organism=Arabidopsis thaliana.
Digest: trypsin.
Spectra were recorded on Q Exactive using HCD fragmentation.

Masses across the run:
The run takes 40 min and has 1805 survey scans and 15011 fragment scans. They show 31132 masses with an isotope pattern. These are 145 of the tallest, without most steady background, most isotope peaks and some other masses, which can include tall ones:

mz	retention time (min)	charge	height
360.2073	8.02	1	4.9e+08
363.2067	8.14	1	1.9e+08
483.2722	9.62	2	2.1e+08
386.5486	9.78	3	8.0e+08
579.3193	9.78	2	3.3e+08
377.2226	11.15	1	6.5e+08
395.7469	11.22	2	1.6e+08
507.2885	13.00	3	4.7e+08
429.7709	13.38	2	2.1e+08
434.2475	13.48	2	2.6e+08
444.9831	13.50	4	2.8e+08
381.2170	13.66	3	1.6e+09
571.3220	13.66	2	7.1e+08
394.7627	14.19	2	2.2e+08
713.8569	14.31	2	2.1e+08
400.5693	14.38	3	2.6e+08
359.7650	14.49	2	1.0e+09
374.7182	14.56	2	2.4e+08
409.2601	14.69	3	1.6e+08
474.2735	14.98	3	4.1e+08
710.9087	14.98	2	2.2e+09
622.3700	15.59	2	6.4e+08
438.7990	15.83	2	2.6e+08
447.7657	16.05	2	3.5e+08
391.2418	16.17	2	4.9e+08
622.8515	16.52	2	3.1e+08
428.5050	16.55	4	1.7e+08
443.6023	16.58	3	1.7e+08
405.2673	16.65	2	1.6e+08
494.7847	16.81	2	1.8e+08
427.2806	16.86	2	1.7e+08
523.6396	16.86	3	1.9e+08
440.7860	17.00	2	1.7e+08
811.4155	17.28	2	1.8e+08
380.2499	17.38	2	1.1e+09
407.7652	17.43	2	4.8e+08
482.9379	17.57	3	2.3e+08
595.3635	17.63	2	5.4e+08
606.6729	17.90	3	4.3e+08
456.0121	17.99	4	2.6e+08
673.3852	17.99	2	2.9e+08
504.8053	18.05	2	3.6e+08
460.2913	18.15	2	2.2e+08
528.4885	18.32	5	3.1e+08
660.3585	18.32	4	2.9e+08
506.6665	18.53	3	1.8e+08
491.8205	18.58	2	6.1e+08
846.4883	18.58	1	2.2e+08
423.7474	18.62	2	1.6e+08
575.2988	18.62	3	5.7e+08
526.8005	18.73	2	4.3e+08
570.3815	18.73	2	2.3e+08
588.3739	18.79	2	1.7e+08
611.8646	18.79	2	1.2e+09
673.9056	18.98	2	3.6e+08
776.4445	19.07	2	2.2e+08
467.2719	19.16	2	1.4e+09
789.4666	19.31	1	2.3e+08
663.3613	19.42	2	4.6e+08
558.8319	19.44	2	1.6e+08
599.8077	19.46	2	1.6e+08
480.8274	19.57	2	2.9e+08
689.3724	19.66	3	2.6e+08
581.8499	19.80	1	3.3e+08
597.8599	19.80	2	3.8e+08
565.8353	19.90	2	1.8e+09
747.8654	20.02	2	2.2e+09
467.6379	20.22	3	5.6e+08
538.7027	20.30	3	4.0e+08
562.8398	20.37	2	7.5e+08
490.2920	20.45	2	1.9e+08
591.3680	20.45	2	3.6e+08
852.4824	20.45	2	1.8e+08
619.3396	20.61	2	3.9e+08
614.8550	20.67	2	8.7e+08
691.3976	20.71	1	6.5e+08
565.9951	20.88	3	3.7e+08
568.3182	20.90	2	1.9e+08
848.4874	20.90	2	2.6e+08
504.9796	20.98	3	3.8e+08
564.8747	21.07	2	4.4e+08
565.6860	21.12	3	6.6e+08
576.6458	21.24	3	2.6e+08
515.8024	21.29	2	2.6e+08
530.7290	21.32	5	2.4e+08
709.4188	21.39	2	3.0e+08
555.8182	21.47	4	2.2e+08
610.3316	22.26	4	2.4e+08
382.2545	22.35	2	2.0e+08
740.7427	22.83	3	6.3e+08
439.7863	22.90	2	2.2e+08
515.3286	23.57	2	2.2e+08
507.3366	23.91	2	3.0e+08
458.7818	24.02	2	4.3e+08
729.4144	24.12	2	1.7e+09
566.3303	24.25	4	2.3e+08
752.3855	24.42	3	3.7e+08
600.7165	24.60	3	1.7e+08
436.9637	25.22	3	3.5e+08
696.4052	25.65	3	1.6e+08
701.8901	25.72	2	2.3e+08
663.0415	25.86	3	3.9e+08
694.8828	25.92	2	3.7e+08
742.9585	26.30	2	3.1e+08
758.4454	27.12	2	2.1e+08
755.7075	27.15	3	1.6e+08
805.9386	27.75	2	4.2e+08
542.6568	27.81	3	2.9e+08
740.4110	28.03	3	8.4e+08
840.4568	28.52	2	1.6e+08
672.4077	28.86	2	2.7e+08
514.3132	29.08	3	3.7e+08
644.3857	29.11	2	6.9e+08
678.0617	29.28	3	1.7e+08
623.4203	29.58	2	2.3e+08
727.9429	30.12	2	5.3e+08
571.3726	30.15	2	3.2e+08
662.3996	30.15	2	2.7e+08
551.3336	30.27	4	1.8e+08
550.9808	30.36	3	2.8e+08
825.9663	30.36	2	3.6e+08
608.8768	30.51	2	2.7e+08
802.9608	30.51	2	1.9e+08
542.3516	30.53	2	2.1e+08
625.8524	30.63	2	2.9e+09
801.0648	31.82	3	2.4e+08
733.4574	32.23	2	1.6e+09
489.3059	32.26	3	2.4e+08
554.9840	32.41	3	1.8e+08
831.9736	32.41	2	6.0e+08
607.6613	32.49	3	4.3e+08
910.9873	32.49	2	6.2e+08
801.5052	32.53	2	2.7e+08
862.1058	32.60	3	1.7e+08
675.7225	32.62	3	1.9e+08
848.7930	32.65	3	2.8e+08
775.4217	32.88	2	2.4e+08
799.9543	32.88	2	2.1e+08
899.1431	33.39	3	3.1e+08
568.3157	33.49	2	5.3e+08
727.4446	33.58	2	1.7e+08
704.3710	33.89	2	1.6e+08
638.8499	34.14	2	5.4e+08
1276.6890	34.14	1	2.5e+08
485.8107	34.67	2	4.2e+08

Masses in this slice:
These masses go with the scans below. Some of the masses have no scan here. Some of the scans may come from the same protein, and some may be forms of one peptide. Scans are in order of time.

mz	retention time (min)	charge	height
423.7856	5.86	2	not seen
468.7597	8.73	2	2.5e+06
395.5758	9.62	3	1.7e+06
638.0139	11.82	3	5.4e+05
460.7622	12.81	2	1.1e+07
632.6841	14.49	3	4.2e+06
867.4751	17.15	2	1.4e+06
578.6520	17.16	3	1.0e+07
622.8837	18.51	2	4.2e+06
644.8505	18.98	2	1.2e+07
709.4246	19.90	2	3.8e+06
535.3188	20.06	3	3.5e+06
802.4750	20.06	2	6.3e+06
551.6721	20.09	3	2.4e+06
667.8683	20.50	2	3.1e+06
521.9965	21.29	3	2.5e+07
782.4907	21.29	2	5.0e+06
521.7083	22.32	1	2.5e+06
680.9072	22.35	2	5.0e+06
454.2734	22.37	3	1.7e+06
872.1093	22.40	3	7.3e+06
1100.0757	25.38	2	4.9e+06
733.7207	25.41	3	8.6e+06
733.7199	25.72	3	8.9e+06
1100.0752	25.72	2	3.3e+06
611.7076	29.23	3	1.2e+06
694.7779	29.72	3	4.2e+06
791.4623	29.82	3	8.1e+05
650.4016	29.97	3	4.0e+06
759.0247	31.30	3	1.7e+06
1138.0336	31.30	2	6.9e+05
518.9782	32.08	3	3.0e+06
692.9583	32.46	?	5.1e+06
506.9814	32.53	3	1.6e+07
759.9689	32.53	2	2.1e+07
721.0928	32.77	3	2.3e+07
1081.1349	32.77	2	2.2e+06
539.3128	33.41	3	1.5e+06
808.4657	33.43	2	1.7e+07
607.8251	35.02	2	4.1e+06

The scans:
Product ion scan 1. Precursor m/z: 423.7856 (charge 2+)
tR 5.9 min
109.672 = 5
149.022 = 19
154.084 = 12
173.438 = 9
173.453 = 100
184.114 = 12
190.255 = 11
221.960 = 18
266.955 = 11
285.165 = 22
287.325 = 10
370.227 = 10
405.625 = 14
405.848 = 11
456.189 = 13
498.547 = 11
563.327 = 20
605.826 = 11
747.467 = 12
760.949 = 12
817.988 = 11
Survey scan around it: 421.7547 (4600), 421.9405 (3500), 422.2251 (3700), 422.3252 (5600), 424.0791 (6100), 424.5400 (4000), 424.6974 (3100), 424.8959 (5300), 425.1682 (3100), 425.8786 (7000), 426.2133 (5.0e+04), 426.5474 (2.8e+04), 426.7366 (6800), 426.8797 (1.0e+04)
Putative peptide: no peptide assigned

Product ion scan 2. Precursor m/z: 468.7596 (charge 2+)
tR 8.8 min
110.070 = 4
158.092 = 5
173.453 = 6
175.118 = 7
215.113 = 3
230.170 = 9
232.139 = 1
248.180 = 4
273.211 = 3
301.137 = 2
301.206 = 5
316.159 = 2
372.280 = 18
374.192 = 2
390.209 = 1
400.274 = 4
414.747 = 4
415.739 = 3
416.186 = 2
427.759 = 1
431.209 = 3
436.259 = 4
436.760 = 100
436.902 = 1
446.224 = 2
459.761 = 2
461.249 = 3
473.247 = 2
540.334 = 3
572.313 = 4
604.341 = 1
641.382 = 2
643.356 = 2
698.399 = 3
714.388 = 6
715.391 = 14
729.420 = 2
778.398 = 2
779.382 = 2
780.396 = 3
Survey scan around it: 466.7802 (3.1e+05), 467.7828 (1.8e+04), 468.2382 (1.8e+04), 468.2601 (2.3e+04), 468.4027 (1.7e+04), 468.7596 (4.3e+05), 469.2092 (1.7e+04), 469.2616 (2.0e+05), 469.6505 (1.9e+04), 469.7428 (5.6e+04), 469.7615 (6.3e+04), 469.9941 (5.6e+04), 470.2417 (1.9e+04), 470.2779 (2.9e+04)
Putative peptide: (tmt)-AVM(ox)GTGR (confidence 99%)
Peak identities: 158.09 y1-NH3, 175.12 y1, 215.11 y2-NH3, 230.17 intact tag, 232.14 y2, 273.21 a1, 301.21 b1, 316.16 y3-NH3, 372.28 a2, 390.21 y4, 400.27 b2, 436.76 p-CH4SO^2+, 473.25 y5-CH4SO, 540.33 b4-CH4SO, 572.31 y6-CH4SO, 641.38 b5-CH4SO, 698.40 b6-CH4SO

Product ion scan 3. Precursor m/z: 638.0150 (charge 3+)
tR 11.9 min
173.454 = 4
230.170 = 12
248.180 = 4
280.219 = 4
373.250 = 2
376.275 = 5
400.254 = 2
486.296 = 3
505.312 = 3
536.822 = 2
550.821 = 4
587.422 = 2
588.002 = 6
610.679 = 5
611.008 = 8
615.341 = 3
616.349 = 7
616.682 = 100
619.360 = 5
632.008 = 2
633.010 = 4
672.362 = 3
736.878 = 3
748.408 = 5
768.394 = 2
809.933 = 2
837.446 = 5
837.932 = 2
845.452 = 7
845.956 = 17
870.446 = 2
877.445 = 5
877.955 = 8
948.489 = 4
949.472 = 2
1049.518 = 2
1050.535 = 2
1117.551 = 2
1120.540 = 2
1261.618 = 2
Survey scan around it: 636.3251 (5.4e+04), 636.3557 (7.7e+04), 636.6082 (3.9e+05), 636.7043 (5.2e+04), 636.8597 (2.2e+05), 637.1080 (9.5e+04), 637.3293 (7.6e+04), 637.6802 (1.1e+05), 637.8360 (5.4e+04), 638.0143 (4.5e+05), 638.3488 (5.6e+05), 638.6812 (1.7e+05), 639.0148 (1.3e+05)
Putative peptide: (tmt)-K(tmt)M(ox)ETAEENEK(tmt) (confidence 90%)
Peak identities: 230.17 intact tag, 376.28 y1, 505.31 y2, 587.42 b1, 616.68 p-CH4SO^3+, 619.36 y3, 632.01 p-H2O^3+, 748.41 y4, 877.45 y5, 948.49 y6, 1049.52 y7

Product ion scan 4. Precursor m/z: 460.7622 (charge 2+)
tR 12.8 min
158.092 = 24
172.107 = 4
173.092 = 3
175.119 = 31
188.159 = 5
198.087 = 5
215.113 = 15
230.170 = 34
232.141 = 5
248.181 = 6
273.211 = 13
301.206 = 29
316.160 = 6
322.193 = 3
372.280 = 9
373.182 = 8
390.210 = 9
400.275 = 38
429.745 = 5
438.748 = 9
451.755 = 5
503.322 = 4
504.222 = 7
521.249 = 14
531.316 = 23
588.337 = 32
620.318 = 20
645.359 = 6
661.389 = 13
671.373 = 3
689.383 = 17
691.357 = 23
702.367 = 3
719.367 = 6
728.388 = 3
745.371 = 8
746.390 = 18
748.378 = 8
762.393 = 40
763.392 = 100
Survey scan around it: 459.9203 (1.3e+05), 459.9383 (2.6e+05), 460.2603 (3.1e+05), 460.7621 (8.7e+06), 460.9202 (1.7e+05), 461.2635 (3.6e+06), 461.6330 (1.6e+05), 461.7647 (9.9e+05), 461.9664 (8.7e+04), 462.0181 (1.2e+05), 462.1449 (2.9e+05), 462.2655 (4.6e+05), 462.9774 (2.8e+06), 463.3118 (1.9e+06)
Relative to scan 2, this peptide measures about 15.99 Da lighter. Recurring here: that scan's b1, b2, y1, y2 and y4.
Putative peptide: (tmt)-AVMGTGR (confidence 99%)
Peak identities: 158.09 y1-NH3, 175.12 y1, 215.11 y2-NH3, 230.17 intact tag, 232.14 y2, 273.21 a1, 301.21 b1, 316.16 y3-NH3, 372.28 a2, 373.18 y4-NH3, 390.21 y4, 400.28 b2, 451.76 p-H2O^2+, 503.32 a3, 504.22 y5-NH3, 521.25 y5, 531.32 b3, 588.34 b4, 620.32 y6, 661.39 a5, 671.37 b5-H2O, 689.38 b5

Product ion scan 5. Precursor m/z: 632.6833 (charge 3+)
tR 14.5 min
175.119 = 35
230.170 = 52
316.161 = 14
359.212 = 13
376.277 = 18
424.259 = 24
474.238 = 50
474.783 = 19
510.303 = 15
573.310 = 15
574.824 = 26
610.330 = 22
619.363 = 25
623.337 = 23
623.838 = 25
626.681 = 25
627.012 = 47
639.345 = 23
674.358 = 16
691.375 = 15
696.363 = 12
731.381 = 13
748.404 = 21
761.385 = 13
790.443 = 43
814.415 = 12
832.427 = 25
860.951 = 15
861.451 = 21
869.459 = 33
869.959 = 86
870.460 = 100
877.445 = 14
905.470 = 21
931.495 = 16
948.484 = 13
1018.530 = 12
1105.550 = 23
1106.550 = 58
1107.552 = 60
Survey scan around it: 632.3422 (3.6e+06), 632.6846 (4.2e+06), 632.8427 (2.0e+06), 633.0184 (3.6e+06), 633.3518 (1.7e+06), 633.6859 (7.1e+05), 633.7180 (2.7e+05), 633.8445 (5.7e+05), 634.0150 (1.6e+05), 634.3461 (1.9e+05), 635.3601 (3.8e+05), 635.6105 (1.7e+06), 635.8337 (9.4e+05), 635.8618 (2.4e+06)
Compared with scan 3, this peptide measures about 16.00 Da lighter. Recurring here: that scan's y1, y3, y4, y5 and y6.
Putative peptide: (tmt)-K(tmt)METAEENEK(tmt) (confidence 99%)
Peak identities: 230.17 intact tag, 376.28 y1, 424.26 b3^2+, 474.78 b4^2+, 510.30 b5^2+, 574.82 b6^2+, 619.36 y3, 626.68 p-H2O^3+, 627.01 p-NH3^3+, 639.35 b7^2+, 696.36 b8^2+, 731.38 y4-NH3, 748.40 y4, 877.45 y5, 948.48 y6

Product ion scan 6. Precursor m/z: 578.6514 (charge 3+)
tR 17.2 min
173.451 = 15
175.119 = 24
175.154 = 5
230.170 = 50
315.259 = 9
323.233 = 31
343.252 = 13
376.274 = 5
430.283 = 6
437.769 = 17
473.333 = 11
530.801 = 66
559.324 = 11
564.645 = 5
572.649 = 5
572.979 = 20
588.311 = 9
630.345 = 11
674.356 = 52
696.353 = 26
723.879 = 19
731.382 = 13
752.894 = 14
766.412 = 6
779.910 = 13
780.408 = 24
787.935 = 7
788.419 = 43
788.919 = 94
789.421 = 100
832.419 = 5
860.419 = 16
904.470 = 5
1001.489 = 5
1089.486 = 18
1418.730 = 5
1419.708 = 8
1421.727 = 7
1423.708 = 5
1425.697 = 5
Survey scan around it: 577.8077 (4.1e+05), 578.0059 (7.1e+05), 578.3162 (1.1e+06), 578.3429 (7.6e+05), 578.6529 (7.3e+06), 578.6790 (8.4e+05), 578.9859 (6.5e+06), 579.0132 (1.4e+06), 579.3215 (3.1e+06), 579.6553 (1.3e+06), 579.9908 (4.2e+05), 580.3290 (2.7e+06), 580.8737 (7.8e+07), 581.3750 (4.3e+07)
Putative peptide: (tmt)-LSEDGENDK(tmt)LR (confidence 99%)
Peak identities: 175.12 y1, 230.17 intact tag, 315.26 a1, 323.23 y3^2+, 343.25 b1, 430.28 b2, 437.77 y5^2+, 530.80 y7^2+, 559.32 b3, 572.65 p-H2O^3+, 572.98 p-NH3^3+, 588.31 y8^2+, 674.36 b4, 696.35 y10^2+, 723.88 b9^2+, 731.38 b5, 780.41 b10^2+, 832.42 a6, 860.42 b6, 1089.49 b8

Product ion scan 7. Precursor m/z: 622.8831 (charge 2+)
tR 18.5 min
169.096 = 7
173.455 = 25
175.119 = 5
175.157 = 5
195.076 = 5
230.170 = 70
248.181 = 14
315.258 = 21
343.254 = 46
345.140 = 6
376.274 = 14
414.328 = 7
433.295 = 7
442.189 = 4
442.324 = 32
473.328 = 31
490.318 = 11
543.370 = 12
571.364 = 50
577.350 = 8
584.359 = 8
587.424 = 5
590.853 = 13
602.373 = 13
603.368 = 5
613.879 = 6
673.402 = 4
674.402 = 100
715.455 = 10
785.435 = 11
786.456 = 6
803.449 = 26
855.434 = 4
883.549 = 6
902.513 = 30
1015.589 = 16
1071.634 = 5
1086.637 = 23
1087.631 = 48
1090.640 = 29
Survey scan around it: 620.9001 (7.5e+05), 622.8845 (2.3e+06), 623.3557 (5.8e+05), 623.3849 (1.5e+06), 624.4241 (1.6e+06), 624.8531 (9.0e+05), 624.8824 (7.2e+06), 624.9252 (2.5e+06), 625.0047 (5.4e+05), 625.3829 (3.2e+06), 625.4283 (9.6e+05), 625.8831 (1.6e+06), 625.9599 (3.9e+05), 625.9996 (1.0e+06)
Putative peptide: (tmt)-LVEPSGGK(tmt) (confidence 99%)
Peak identities: 230.17 intact tag, 315.26 a1, 343.25 b1, 376.27 y1, 414.33 a2, 433.30 y2, 442.32 b2, 490.32 y3, 543.37 a3, 571.36 b3, 577.35 y4, 613.88 p-H2O^2+, 674.40 y5, 785.44 y6-H2O, 803.45 y6, 902.51 y7

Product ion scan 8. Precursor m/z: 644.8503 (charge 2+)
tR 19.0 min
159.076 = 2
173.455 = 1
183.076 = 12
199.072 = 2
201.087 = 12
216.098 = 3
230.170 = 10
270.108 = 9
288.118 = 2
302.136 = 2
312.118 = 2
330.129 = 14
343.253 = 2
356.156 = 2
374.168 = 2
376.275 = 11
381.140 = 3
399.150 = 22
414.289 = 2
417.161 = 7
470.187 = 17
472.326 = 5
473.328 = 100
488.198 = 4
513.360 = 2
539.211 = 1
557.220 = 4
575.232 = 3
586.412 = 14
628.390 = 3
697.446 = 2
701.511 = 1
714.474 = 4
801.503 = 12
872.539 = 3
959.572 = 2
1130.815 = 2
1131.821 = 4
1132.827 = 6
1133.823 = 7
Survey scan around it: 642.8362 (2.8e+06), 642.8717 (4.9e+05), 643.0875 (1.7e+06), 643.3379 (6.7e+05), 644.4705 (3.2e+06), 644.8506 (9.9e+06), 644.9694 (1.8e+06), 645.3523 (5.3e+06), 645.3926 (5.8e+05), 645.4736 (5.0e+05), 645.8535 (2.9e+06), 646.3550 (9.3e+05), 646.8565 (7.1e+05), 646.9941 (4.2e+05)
Putative peptide: (ac)-SAESASQIPK(tmt) (confidence 99%)
Peak identities: 159.08 int. SA, 183.08 b2-H2O, 201.09 b2, 216.10 int. SQ, 230.17 intact tag, 270.11 int. AES-H2O, 288.12 int. AES, 302.14 a3, 312.12 b3-H2O, 330.13 b3, 374.17 int. SASQ, 376.28 y1, 399.15 b4-H2O, 417.16 b4, 470.19 b5-H2O, 473.33 y2, 488.20 b5, 557.22 b6-H2O, 575.23 b6, 586.41 y3, 697.45 y4-NH3, 714.47 y4, 801.50 y5, 872.54 y6, 959.57 y7

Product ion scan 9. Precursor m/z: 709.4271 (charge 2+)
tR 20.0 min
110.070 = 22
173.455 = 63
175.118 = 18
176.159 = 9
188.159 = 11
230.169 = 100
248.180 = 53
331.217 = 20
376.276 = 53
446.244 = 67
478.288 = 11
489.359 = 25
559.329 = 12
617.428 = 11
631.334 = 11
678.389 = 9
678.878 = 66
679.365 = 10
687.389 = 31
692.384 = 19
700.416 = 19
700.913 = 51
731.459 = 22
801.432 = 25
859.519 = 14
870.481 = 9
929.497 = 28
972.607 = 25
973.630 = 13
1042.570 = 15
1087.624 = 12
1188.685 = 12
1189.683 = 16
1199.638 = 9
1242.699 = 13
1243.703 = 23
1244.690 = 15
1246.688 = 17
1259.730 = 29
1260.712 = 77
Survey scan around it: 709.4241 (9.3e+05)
Putative peptide: (tmt)-TDLQNQLK(tmt) (confidence 99%)
Peak identities: 230.17 intact tag, 331.22 b1, 376.28 y1, 446.24 b2, 478.29 y6-NH3^2+, 489.36 y2, 559.33 b3, 617.43 y3, 687.39 b4, 700.42 p-H2O^2+, 700.91 p-NH3^2+, 731.46 y4, 801.43 b5, 859.52 y5, 929.50 b6, 972.61 y6, 1042.57 b7, 1087.62 y7

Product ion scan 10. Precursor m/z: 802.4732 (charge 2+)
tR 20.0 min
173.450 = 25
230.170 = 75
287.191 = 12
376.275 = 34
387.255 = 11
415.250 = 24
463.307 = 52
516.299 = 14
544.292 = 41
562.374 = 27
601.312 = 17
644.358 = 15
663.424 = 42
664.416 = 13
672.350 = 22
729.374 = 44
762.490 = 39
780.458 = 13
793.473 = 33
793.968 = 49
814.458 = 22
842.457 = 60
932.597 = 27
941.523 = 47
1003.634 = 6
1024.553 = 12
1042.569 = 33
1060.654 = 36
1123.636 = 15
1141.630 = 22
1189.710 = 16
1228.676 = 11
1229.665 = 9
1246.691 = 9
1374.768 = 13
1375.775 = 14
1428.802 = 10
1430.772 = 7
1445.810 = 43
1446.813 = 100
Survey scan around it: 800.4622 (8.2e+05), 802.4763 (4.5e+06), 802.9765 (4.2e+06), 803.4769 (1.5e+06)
Putative peptide: (tmt)-GQEGAGIVTVSK(tmt) (confidence 99%)
Peak identities: 230.17 intact tag, 287.19 b1, 376.28 y1, 387.26 a2, 415.25 b2, 463.31 y2, 516.30 a3, 544.29 b3, 562.37 y3, 601.31 b4, 644.36 a5, 663.42 y4, 672.35 b5, 729.37 b6, 762.49 y5, 793.47 p-H2O^2+, 793.97 p-NH3^2+, 814.46 a7, 842.46 b7, 932.60 y7, 941.52 b8, 1003.63 y8, 1024.55 b9-H2O, 1042.57 b9, 1060.65 y9, 1123.64 b10-H2O, 1141.63 b10, 1228.68 b11

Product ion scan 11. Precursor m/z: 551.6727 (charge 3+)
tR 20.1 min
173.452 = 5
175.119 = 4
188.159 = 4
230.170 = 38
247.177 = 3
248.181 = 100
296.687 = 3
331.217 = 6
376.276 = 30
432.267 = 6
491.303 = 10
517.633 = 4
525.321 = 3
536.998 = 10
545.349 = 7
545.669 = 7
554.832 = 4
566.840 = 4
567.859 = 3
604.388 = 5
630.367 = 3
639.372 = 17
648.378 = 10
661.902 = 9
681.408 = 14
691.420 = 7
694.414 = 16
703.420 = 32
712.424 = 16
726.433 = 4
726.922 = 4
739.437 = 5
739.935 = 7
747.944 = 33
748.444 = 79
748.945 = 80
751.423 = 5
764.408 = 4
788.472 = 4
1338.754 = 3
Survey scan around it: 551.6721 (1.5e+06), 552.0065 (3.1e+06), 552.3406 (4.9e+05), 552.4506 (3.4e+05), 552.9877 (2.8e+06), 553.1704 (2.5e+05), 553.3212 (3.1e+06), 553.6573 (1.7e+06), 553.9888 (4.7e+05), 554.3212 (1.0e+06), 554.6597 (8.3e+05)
Putative peptide: (tmt)-TTISRVLYNK(tmt) (confidence 90%)
Peak identities: 230.17 intact tag, 331.22 b1, 376.28 y1, 432.27 b2, 545.35 b3, 545.67 p-H2O^3+, 554.83 y7^2+, 630.37 b9-H2O^2+, 639.37 b9^2+, 661.90 y9^2+

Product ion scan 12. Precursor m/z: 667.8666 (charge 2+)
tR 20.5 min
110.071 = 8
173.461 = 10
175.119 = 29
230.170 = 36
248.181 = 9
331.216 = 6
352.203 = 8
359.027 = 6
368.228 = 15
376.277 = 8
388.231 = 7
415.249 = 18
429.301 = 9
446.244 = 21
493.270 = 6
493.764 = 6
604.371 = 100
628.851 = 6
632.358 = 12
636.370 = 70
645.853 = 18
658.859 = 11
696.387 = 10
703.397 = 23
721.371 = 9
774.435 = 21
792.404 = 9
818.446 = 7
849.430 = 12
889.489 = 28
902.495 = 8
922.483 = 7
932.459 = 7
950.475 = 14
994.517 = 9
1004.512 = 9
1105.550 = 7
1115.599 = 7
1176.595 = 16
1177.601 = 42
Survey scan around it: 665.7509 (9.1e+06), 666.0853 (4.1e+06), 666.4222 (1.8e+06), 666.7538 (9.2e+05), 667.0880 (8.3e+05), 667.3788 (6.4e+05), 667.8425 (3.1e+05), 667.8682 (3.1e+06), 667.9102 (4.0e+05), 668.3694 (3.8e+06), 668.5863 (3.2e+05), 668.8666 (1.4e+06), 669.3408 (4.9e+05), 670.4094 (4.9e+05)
Putative peptide: (tmt)-TDAGFAGTPIR (confidence 99%)
Peak identities: 175.12 y1, 230.17 intact tag, 331.22 b1, 368.23 y3-NH3, 446.24 b2, 658.86 p-H2O^2+, 721.37 b5, 792.40 b6, 818.45 y8, 849.43 b7, 889.49 y9, 922.48 a8, 932.46 b8-H2O, 950.48 b8, 1004.51 y10

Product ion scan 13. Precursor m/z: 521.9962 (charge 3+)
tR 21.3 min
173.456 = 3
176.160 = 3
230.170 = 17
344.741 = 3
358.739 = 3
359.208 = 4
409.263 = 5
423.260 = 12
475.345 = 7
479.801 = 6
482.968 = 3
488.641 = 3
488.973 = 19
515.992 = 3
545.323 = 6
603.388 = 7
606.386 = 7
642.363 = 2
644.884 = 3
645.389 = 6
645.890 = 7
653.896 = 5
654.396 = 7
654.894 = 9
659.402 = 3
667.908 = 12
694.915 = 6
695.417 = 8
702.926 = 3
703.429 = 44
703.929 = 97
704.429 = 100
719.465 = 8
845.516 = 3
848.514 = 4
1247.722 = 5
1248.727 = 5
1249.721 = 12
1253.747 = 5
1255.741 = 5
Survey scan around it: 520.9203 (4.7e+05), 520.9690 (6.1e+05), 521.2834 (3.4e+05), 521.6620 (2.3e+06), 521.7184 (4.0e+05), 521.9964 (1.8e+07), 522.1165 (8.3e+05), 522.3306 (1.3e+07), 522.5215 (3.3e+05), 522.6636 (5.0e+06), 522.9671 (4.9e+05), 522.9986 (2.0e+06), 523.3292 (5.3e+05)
Putative peptide: (tmt)-EK(tmt)ELMK(tmt)V (confidence 90%)
Peak identities: 230.17 intact tag, 358.74 b2^2+, 423.26 b3^2+, 475.35 y2, 479.80 b4^2+, 515.99 p-H2O^3+, 545.32 b5^2+, 603.39 y6^2+, 606.39 y3, 719.47 y4, 845.52 b3, 848.51 y5

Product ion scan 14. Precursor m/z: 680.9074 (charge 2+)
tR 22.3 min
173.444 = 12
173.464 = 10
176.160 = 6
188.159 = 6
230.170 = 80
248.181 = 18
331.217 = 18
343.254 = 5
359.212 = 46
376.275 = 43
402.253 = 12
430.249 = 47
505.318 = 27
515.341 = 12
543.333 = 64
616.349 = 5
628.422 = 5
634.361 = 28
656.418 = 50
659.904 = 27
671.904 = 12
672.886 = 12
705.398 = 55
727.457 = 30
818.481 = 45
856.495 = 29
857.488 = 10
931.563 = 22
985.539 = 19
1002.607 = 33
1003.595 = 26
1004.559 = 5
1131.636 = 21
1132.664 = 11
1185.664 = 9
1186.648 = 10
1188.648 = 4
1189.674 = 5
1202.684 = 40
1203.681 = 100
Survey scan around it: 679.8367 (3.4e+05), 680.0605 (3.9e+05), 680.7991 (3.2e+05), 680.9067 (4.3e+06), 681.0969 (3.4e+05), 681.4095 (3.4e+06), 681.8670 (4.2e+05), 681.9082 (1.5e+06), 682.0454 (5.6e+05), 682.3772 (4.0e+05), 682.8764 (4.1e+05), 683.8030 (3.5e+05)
Putative peptide: (tmt)-EALLAEEK(tmt) (confidence 99%)
Peak identities: 230.17 intact tag, 331.22 a1, 359.21 b1, 376.28 y1, 402.25 a2, 430.25 b2, 505.32 y2, 515.34 a3, 543.33 b3, 616.35 y3-H2O, 628.42 a4, 634.36 y3, 656.42 b4, 671.90 p-H2O^2+, 705.40 y4, 727.46 b5, 818.48 y5, 856.50 b6, 931.56 y6, 985.54 b7, 1002.61 y7

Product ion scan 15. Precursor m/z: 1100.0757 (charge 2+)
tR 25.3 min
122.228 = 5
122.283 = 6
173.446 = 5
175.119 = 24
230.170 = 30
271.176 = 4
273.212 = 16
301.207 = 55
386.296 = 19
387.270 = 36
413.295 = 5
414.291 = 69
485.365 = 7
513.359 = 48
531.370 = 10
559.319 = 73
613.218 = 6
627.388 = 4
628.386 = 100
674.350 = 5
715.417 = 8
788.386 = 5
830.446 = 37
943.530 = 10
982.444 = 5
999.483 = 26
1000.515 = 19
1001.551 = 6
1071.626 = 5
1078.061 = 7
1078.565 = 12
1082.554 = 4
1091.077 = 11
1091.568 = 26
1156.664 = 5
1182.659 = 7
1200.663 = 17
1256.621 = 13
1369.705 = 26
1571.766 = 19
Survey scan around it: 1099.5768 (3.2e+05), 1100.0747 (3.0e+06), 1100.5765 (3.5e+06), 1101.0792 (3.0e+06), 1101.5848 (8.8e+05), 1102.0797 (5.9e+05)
Putative peptide: (tmt)-AIVN(deam)SDLGVTPNNDGDVIR (confidence 99%)
Peak identities: 175.12 y1, 230.17 intact tag, 271.18 y2-NH3, 273.21 a1, 301.21 b1, 386.30 a2, 387.27 y3, 414.29 b2, 485.37 a3, 513.36 b3, 559.32 y5, 613.22 int. PNNDGD, 628.39 b4, 674.35 y6, 715.42 b5, 788.39 y7, 830.45 b6, 943.53 b7, 999.48 y9, 1091.08 p-H2O^2+, 1091.57 p-NH3^2+, 1182.66 b10-H2O, 1200.66 b10, 1256.62 y12, 1369.71 y13, 1571.77 y15

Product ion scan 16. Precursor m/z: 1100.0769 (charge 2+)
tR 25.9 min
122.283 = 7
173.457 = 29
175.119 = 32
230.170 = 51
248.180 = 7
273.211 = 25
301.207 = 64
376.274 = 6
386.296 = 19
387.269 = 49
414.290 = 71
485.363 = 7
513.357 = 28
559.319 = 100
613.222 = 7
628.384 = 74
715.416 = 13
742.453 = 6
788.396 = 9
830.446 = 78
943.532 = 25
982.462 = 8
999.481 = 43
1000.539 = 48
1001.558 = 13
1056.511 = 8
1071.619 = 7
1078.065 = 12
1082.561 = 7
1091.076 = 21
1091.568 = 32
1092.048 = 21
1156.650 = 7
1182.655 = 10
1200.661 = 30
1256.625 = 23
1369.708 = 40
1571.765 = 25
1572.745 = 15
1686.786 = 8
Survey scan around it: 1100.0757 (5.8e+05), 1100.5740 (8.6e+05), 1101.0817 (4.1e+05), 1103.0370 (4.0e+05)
The same precursor as scan 15. Shared peaks include scan 15's y1, y3, y5, y7, y9, y12, y13 and y15.
Putative peptide: (tmt)-AIVN(deam)SDLGVTPNNDGDVIR (confidence 99%)
Peak identities: 175.12 y1, 230.17 intact tag, 273.21 a1, 301.21 b1, 386.30 a2, 387.27 y3, 414.29 b2, 485.36 a3, 513.36 b3, 559.32 y5, 613.22 int. PNNDGD, 628.38 b4, 715.42 b5, 788.40 y7, 830.45 b6, 943.53 b7, 982.46 y9-NH3, 999.48 y9, 1000.54 b8, 1091.08 p-H2O^2+, 1091.57 p-NH3^2+, 1182.66 b10-H2O, 1200.66 b10, 1256.63 y12, 1369.71 y13, 1571.77 y15, 1686.79 y16

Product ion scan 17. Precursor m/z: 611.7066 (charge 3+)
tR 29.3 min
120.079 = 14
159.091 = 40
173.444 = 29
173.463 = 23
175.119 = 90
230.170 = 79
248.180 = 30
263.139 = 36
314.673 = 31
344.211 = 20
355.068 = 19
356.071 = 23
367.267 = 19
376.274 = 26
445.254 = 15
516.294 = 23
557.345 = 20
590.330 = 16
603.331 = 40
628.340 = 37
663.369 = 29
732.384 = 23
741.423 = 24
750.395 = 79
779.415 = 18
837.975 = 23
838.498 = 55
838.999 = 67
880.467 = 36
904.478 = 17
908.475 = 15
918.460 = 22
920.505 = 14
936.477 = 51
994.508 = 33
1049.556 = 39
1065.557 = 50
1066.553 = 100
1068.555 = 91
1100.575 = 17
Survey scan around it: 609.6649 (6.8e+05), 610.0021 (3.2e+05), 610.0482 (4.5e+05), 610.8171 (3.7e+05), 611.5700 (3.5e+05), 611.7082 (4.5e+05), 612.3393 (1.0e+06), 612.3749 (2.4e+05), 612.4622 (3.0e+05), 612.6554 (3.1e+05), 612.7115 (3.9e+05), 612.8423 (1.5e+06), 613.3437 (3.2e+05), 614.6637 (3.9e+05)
Putative peptide: no peptide assigned
Seems to contain ions of: (tmt)-NTAFSWLR, 2+, precursor 612.34. Ions: 175.12 y1, 663.37 b4, 750.40 b5, 779.42 y6, 880.47 y7, 936.48 b6, 1049.56 b7

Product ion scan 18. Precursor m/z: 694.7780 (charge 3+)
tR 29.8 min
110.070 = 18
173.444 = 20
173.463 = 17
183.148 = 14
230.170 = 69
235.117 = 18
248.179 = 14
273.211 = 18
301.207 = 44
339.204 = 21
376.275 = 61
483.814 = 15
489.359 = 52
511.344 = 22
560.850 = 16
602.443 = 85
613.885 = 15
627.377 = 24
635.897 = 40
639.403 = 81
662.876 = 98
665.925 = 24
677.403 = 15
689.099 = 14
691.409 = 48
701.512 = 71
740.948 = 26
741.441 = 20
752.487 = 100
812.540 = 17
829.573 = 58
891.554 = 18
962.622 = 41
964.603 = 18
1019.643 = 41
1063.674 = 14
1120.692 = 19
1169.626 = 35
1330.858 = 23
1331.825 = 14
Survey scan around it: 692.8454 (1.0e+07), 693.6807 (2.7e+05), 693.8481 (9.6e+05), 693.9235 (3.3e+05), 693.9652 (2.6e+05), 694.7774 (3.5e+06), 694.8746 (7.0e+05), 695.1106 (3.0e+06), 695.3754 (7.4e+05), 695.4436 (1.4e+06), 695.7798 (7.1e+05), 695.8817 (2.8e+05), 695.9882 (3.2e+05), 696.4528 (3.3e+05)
Putative peptide: (tmt)-APLQLPIGPHQVLLK(tmt) (confidence 99%)
Peak identities: 110.07 H immonium, 230.17 intact tag, 235.12 int. PH, 273.21 a1, 301.21 b1, 339.20 int. PLQ, 376.28 y1, 483.81 y6^2+, 489.36 y2, 511.34 b3, 560.85 y8^2+, 602.44 y3, 627.38 b10^2+, 639.40 b4, 665.93 y10^2+, 689.10 p-NH3^3+, 691.41 b11^2+, 701.51 y4, 740.95 b12^2+, 752.49 b5, 812.54 y5-NH3, 829.57 y5, 891.55 y14^2+, 962.62 b7, 1019.64 b8, 1063.67 y7, 1120.69 y8, 1330.86 y10

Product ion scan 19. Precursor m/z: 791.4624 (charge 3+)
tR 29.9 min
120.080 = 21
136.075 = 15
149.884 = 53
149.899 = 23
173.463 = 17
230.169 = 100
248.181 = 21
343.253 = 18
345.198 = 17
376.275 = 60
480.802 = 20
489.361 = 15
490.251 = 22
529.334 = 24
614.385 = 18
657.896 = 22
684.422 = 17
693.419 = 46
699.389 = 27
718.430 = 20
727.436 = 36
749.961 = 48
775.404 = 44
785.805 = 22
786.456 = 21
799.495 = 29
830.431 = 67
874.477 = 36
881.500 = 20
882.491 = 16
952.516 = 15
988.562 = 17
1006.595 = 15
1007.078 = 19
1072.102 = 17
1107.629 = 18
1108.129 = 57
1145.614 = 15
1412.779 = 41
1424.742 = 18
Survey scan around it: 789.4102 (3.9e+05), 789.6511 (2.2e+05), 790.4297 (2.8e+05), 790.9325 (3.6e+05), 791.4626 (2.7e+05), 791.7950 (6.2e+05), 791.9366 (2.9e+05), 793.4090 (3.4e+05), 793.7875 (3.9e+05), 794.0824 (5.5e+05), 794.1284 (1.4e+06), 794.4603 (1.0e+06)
Putative peptide: (tmt)-MEIK(tmt)PGLSALVTGGASGIGR (confidence 90%)
Peak identities: 230.17 intact tag, 480.80 b4^2+, 490.25 b2, 529.33 b5^2+, 614.39 b7^2+, 657.90 b8^2+, 684.42 b9-H2O^2+, 693.42 b9^2+, 749.96 b10^2+, 775.40 y9, 799.50 b11^2+, 874.48 y10, 1006.60 y19^2+, 1145.61 y13, 1412.78 y16

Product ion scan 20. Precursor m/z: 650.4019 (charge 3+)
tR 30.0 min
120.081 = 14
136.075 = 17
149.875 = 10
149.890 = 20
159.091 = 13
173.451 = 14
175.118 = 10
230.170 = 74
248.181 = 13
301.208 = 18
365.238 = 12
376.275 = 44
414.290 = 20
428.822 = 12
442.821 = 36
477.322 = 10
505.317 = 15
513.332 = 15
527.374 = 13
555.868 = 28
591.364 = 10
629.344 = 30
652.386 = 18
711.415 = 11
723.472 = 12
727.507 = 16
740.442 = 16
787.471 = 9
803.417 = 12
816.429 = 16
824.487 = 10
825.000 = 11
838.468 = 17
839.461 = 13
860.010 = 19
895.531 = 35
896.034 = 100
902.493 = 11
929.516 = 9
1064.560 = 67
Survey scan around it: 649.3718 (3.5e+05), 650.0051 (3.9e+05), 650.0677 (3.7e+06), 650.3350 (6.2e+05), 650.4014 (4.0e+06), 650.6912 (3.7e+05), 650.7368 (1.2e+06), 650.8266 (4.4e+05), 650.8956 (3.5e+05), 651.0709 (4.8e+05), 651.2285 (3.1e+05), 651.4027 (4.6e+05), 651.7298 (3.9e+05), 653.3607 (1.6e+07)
Putative peptide: (tmt)-ALLK(tmt)PEWFEK(tmt) selected as M+1 (confidence 99%)
Peak identities: 120.08 F immonium, 159.09 W immonium, 230.17 intact tag, 301.21 b1, 376.28 y1, 414.29 b2, 442.82 b4^2+, 505.32 y2, 527.37 b3, 555.87 b6^2+, 652.39 y3, 711.42 y7^2+, 824.49 y9^2+, 838.47 y4, 1064.56 y6

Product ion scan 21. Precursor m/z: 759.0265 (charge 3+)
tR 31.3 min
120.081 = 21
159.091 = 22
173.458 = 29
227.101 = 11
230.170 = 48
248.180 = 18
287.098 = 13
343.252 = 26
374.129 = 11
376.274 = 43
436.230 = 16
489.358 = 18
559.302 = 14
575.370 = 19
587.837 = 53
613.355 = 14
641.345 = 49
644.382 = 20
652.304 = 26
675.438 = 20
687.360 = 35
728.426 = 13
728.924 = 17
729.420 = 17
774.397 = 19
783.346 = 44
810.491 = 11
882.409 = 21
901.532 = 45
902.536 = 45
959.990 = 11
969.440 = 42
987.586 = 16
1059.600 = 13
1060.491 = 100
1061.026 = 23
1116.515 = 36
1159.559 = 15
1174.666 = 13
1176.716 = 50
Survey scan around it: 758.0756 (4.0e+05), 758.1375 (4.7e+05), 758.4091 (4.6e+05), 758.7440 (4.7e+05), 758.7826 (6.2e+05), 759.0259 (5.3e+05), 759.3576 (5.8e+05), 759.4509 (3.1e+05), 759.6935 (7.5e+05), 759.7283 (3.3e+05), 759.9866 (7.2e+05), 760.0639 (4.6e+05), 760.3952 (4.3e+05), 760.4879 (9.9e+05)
Putative peptide: (tmt)-SNQQSGGGDVFSVMSEGFGR (confidence 99%)
Peak identities: 120.08 F immonium, 230.17 intact tag, 287.10 int. GGGD, 436.23 y4, 559.30 b3, 652.30 y6, 687.36 b4, 774.40 b5, 783.35 y7, 882.41 y8, 969.44 y9, 1060.49 b9, 1116.52 y10, 1159.56 b10

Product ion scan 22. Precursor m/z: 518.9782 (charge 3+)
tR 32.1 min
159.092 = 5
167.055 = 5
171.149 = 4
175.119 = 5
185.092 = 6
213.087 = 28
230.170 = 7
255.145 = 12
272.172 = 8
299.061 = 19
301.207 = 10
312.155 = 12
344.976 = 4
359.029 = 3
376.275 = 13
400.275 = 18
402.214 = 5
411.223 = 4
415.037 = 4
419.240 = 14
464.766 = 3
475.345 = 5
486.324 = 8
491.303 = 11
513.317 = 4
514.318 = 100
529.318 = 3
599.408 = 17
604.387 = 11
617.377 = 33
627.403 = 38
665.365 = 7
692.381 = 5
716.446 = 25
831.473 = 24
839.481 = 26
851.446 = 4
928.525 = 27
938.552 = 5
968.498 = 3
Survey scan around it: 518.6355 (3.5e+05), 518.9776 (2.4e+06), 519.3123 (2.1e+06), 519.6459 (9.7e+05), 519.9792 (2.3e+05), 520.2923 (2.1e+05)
Putative peptide: (tmt)-AVNIPDVVVFPR (confidence 99%)
Peak identities: 175.12 y1, 185.09 int. PD-CO, 213.09 int. PD, 230.17 intact tag, 255.15 y2-NH3, 272.17 y2, 301.21 b1, 312.16 int. PDV, 400.28 b2, 402.21 y3-NH3, 411.22 int. PDVV, 419.24 y3, 464.77 y8^2+, 486.32 a3, 514.32 b3, 599.41 a4, 617.38 y5, 627.40 b4, 716.45 y6, 831.47 y7, 839.48 b6, 928.53 y8, 938.55 b7

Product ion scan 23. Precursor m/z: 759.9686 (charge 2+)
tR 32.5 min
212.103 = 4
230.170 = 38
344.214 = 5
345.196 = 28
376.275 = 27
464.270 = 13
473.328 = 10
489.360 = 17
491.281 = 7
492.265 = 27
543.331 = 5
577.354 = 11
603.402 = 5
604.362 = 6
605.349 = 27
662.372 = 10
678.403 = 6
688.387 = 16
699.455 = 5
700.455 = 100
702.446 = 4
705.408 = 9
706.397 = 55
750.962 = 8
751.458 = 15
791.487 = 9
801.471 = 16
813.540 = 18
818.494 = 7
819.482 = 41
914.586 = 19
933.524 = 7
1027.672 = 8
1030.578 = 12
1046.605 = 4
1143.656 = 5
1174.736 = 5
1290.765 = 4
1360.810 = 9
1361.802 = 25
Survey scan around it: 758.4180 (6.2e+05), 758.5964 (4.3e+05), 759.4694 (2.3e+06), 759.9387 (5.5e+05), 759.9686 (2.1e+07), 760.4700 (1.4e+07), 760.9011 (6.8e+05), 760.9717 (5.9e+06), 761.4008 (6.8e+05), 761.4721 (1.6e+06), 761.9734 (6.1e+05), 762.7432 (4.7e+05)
Putative peptide: (tmt)-SFLELNLPK(tmt) (confidence 99%)
Peak identities: 230.17 intact tag, 376.28 y1, 464.27 b2, 473.33 y2, 577.35 b3, 678.40 a4, 688.39 b4-H2O, 700.46 y4, 706.40 b4, 750.96 p-H2O^2+, 751.46 p-NH3^2+, 791.49 a5, 801.47 b5-H2O, 813.54 y5, 819.48 b5, 933.52 b6, 1046.61 b7, 1143.66 b8
Apparently also in the isolation window: (tmt)-NFLTLPNIK(tmt), 2+, precursor 759.47. Ions: 489.36 y2, 491.28 b2, 603.40 y3, 604.36 b3, 705.41 b4, 818.49 b5, 914.59 y6, 1027.67 y7, 1174.74 y8

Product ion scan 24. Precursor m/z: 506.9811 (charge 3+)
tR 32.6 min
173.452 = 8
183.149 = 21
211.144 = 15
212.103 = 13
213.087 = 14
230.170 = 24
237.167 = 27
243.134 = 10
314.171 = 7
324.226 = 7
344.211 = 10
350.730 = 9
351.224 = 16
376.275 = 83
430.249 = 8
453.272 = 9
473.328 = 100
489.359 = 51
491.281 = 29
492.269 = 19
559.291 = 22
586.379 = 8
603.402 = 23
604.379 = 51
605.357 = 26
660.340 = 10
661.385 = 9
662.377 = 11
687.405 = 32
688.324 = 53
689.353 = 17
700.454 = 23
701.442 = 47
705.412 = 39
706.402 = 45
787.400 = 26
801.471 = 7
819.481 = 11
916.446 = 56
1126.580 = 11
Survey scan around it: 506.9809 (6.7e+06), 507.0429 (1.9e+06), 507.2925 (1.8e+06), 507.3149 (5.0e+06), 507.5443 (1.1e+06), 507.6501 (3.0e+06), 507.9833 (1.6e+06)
The same neutral mass as scan 23, in a different charge state and at about the same time. The peaks in common include scan 23's b4, b5, y1, y2 and y4.
Putative peptide: (tmt)-SFLELNLPK(tmt) (confidence 95%)
Peak identities: 230.17 intact tag, 237.17 y2^2+, 350.73 y4^2+, 376.28 y1, 473.33 y2, 700.45 y4, 706.40 b4, 801.47 b5-H2O, 819.48 b5
Apparently also in the isolation window: (tmt)-EAEEVEPILEALPK(tmt), 4+, precursor 507.04. Ions: 430.25 b2, 559.29 b3, 787.40 b5, 916.45 b6, 1126.58 b8

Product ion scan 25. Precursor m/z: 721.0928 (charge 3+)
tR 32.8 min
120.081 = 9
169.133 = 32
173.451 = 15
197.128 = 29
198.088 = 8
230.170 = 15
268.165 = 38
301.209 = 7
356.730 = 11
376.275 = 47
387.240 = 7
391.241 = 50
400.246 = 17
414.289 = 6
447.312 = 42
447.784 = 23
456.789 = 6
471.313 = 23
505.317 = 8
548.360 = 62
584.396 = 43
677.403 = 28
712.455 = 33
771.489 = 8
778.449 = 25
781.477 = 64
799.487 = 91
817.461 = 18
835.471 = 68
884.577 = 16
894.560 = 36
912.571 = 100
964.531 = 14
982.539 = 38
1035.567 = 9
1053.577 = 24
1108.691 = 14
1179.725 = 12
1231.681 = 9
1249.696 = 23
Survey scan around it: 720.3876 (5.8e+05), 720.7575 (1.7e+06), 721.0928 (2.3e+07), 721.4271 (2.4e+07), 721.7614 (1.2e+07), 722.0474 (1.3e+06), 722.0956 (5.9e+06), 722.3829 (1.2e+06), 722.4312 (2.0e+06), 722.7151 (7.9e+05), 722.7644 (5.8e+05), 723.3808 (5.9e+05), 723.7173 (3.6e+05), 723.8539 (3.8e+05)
Putative peptide: (tmt)-ALGLQSLPVAFGTETAK(tmt) (confidence 99%)
Peak identities: 120.08 F immonium, 169.13 int. PV-CO, 197.13 int. PV, 230.17 intact tag, 268.17 int. PVA, 301.21 b1, 376.28 y1, 414.29 b2, 447.31 y2, 471.31 b3, 548.36 y3, 584.40 b4, 677.40 y4, 712.46 b5, 771.49 a6, 778.45 y5, 781.48 b6-H2O, 799.49 b6, 817.46 y6-H2O, 835.47 y6, 884.58 a7, 894.56 b7-H2O, 912.57 b7, 964.53 y7-H2O, 982.54 y7, 1035.57 y8-H2O, 1053.58 y8, 1108.69 b9, 1179.73 b10, 1231.68 y10-H2O, 1249.70 y10

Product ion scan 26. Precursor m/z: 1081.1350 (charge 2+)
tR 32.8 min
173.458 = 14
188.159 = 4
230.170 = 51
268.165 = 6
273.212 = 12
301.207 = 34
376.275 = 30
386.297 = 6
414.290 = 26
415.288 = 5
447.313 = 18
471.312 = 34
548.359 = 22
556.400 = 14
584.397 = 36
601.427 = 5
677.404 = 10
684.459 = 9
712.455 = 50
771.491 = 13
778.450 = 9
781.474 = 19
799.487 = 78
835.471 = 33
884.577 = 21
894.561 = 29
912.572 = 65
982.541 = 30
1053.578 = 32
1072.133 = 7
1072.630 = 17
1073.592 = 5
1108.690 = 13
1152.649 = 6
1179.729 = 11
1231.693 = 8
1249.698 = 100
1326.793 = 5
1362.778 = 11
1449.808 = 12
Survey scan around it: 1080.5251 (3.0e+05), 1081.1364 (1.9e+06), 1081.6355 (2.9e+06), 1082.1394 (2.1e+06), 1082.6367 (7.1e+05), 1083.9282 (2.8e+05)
Same neutral mass as scan 25, in a different charge state and at about the same time. Shared peaks include that scan's y2, y3, y4, y5, y6, y7, y8 and y10.
Putative peptide: (tmt)-ALGLQSLPVAFGTETAK(tmt) (confidence 99%)
Peak identities: 230.17 intact tag, 268.17 int. PVA, 273.21 a1, 301.21 b1, 376.28 y1, 386.30 a2, 414.29 b2, 447.31 y2, 471.31 b3, 548.36 y3, 556.40 a4, 584.40 b4, 677.40 y4, 684.46 a5, 712.46 b5, 771.49 a6, 778.45 y5, 781.47 b6-H2O, 799.49 b6, 835.47 y6, 884.58 a7, 894.56 b7-H2O, 912.57 b7, 982.54 y7, 1053.58 y8, 1072.13 p-H2O^2+, 1072.63 p-NH3^2+, 1108.69 b9, 1152.65 y9, 1179.73 b10, 1231.69 y10-H2O, 1249.70 y10, 1326.79 b11, 1362.78 y11, 1449.81 y12

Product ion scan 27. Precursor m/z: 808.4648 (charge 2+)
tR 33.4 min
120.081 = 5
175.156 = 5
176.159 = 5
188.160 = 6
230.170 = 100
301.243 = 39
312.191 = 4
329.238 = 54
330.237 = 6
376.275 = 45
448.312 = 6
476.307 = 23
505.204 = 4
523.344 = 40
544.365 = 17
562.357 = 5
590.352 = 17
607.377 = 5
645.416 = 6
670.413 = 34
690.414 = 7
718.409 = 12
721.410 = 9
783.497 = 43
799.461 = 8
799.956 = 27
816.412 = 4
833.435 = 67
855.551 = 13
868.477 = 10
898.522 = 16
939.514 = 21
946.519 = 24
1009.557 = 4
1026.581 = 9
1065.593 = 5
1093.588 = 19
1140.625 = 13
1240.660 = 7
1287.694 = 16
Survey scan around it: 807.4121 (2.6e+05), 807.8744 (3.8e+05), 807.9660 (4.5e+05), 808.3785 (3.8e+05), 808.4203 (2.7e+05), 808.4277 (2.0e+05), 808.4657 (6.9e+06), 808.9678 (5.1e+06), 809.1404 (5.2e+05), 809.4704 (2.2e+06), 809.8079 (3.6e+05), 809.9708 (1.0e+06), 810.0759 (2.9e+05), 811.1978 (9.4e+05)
Putative peptide: (tmt)-VFNQDLFFK(tmt) (confidence 99%)
Peak identities: 120.08 F immonium, 230.17 intact tag, 301.24 a1, 329.24 b1, 376.28 y1, 448.31 a2, 476.31 b2, 505.20 int. FNQD, 523.34 y2, 562.36 a3, 590.35 b3, 670.41 y3, 690.41 a4, 718.41 b4, 783.50 y4, 799.46 p-H2O^2+, 799.96 p-NH3^2+, 816.41 b5-NH3, 833.44 b5, 898.52 y5, 946.52 b6, 1009.56 y6-NH3, 1026.58 y6, 1065.59 a7, 1093.59 b7, 1140.63 y7, 1240.66 b8, 1287.69 y8

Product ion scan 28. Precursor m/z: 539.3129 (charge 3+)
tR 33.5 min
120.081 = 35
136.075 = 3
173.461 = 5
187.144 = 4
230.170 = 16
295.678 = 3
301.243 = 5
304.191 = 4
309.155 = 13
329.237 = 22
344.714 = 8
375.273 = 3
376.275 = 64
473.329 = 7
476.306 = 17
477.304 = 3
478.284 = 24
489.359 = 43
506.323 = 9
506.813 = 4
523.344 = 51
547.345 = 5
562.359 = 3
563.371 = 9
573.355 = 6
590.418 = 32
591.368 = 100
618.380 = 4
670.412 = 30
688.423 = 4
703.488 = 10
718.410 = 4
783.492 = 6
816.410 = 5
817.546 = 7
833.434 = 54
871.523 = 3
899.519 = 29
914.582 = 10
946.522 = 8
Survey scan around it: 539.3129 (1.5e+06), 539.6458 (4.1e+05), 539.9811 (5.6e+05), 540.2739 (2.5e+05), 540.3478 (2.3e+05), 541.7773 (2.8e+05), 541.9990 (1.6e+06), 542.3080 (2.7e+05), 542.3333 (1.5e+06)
The same neutral mass as scan 27, at another charge and at about the same time. The peaks in common include that scan's b2, b4, b5, b6, y1, y2, y3 and y4.
Putative peptide: (tmt)-VFNQDLFFK(tmt) (confidence 99%)
Peak identities: 120.08 F immonium, 230.17 intact tag, 301.24 a1, 329.24 b1, 376.28 y1, 476.31 b2, 523.34 y2, 562.36 a3, 670.41 y3, 718.41 b4, 783.49 y4, 816.41 b5-NH3, 833.43 b5, 946.52 b6

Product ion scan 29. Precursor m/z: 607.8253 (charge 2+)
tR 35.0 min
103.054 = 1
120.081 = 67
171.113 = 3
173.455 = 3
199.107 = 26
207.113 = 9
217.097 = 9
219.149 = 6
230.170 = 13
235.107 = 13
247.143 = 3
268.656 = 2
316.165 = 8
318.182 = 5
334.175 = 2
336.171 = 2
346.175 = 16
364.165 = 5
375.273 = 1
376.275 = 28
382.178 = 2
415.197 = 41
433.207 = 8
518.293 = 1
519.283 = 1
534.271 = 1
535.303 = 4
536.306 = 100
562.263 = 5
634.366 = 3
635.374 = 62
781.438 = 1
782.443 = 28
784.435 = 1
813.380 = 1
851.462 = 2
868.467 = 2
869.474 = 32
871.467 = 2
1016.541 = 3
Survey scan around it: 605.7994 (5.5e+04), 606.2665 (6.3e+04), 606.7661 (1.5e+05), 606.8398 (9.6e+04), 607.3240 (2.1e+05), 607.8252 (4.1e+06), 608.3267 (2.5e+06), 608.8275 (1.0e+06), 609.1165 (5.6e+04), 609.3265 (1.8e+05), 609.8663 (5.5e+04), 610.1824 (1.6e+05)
Putative peptide: (ac)-GVFSFVC(cam)K(tmt) (confidence 99%)
Peak identities: 120.08 F immonium, 171.11 a2, 199.11 b2, 207.11 int. FS-CO, 217.10 int. FS-H2O, 219.15 int. VF-CO, 230.17 intact tag, 235.11 int. FS, 247.14 int. VF, 316.17 int. VFS-H2O, 318.18 a3, 334.18 int. VFS, 346.18 b3, 364.17 int. FSF-H2O, 376.28 y1, 382.18 int. FSF, 415.20 b4-H2O, 433.21 b4, 518.29 y2-H2O, 519.28 y2-NH3, 536.31 y2, 562.26 b5-H2O, 635.37 y3, 782.44 y4, 851.46 y5-H2O, 869.47 y5, 1016.54 y6

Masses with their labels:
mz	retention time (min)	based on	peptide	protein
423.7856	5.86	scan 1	unknown	-
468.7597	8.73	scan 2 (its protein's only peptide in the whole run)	(tmt)-AVM(ox)GTGR	ER membrane protein complex subunit 4 (A0A7G2F9S3) (rests on one peptide)
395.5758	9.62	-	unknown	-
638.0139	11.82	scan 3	(tmt)-K(tmt)M(ox)ETAEENEK(tmt)	Nucleolar protein 56 (A0A178WNA8)
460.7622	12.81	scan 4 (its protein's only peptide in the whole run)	(tmt)-AVMGTGR	ER membrane protein complex subunit 4 (A0A7G2F9S3) (rests on one peptide)
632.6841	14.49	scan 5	(tmt)-K(tmt)METAEENEK(tmt)	Nucleolar protein 56 (A0A178WNA8)
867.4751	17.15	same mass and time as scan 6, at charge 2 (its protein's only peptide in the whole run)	(tmt)-LSEDGENDK(tmt)LR	PPC4-2 (rests on one peptide)
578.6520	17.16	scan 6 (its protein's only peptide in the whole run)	(tmt)-LSEDGENDK(tmt)LR	PPC4-2 (rests on one peptide)
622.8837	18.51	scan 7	(tmt)-LVEPSGGK(tmt)	ABCC4 (or a close relative)
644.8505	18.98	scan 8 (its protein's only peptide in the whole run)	(ac)-SAESASQIPK(tmt)	At3g04780 (rests on one peptide)
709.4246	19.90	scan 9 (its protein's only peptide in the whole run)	(tmt)-TDLQNQLK(tmt)	RPL35D (rests on one peptide)
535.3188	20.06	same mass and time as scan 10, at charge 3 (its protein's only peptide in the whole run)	(tmt)-GQEGAGIVTVSK(tmt)	ASE2 (rests on one peptide)
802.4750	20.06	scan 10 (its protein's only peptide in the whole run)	(tmt)-GQEGAGIVTVSK(tmt)	ASE2 (rests on one peptide)
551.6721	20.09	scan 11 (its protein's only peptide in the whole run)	(tmt)-TTISRVLYNK(tmt)	TAO1 (rests on one peptide)
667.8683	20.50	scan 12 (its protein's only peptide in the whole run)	(tmt)-TDAGFAGTPIR	GTPase Der (A0A178VLJ5) (rests on one peptide)
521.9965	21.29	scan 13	(tmt)-EK(tmt)ELMK(tmt)V	RRF
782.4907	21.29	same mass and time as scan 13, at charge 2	(tmt)-EK(tmt)ELMK(tmt)V	RRF
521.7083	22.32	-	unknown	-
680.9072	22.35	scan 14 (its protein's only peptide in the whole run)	(tmt)-EALLAEEK(tmt)	DRP3A (rests on one peptide)
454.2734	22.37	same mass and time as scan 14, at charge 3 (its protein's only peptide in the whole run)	(tmt)-EALLAEEK(tmt)	DRP3A (rests on one peptide)
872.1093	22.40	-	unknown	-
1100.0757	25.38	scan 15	(tmt)-AIVN(deam)SDLGVTPNNDGDVIR	RRF
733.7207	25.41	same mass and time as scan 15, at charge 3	(tmt)-AIVN(deam)SDLGVTPNNDGDVIR	RRF
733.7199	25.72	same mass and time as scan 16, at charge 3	(tmt)-AIVN(deam)SDLGVTPNNDGDVIR	RRF
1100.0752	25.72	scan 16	(tmt)-AIVN(deam)SDLGVTPNNDGDVIR	RRF
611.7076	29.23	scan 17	unknown	-
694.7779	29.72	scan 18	(tmt)-APLQLPIGPHQVLLK(tmt)	Enoyl reductase (ER) domain-containing protein (A0A654EHM6)
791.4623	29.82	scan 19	(tmt)-MEIK(tmt)PGLSALVTGGASGIGR	Enoyl reductase (ER) domain-containing protein (A0A654EHM6)
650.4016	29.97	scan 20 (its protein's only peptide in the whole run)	(tmt)-ALLK(tmt)PEWFEK(tmt) selected as M+1	MUB3.19 (rests on one peptide)
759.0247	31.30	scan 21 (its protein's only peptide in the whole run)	(tmt)-SNQQSGGGDVFSVMSEGFGR	AGD7 (rests on one peptide)
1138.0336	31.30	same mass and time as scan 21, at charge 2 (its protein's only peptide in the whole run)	(tmt)-SNQQSGGGDVFSVMSEGFGR	AGD7 (rests on one peptide)
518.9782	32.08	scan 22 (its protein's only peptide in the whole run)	(tmt)-AVNIPDVVVFPR	DLD (rests on one peptide)
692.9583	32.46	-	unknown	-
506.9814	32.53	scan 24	(tmt)-SFLELNLPK(tmt)	Nucleolar protein 56 (A0A178WNA8)
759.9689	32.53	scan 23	(tmt)-SFLELNLPK(tmt)	Nucleolar protein 56 (A0A178WNA8)
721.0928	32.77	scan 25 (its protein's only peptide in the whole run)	(tmt)-ALGLQSLPVAFGTETAK(tmt)	CHLG (rests on one peptide)
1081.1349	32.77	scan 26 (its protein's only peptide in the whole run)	(tmt)-ALGLQSLPVAFGTETAK(tmt)	CHLG (rests on one peptide)
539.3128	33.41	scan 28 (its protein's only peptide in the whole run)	(tmt)-VFNQDLFFK(tmt)	a variant or close relative of Pyruvate kinase (Q94KE3) (rests on one peptide)
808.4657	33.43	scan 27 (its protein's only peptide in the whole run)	(tmt)-VFNQDLFFK(tmt)	a variant or close relative of Pyruvate kinase (Q94KE3) (rests on one peptide)
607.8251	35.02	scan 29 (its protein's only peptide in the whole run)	(ac)-GVFSFVC(cam)K(tmt)	RPP3B (rests on one peptide)

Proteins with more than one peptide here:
- Scans 3, 5, 23 and 24: 2 peptides of Nucleolar protein 56 (At1g56110, A0A178WNA8). These scans cover residues 77-85 and 479-488 of its 522 residues.
- Scans 13, 15 and 16: 2 peptides of Ribosome-recycling factor, chloroplastic (RRF, Q9M1X0). These scans cover residues 171-189 and 269-275 of its 275 residues.
- Scans 18 and 19: 2 peptides of Enoyl reductase (ER) domain-containing protein (AN1_LOCUS4085, A0A654EHM6). These scans cover residues 1-20 and 308-322 of its 629 residues.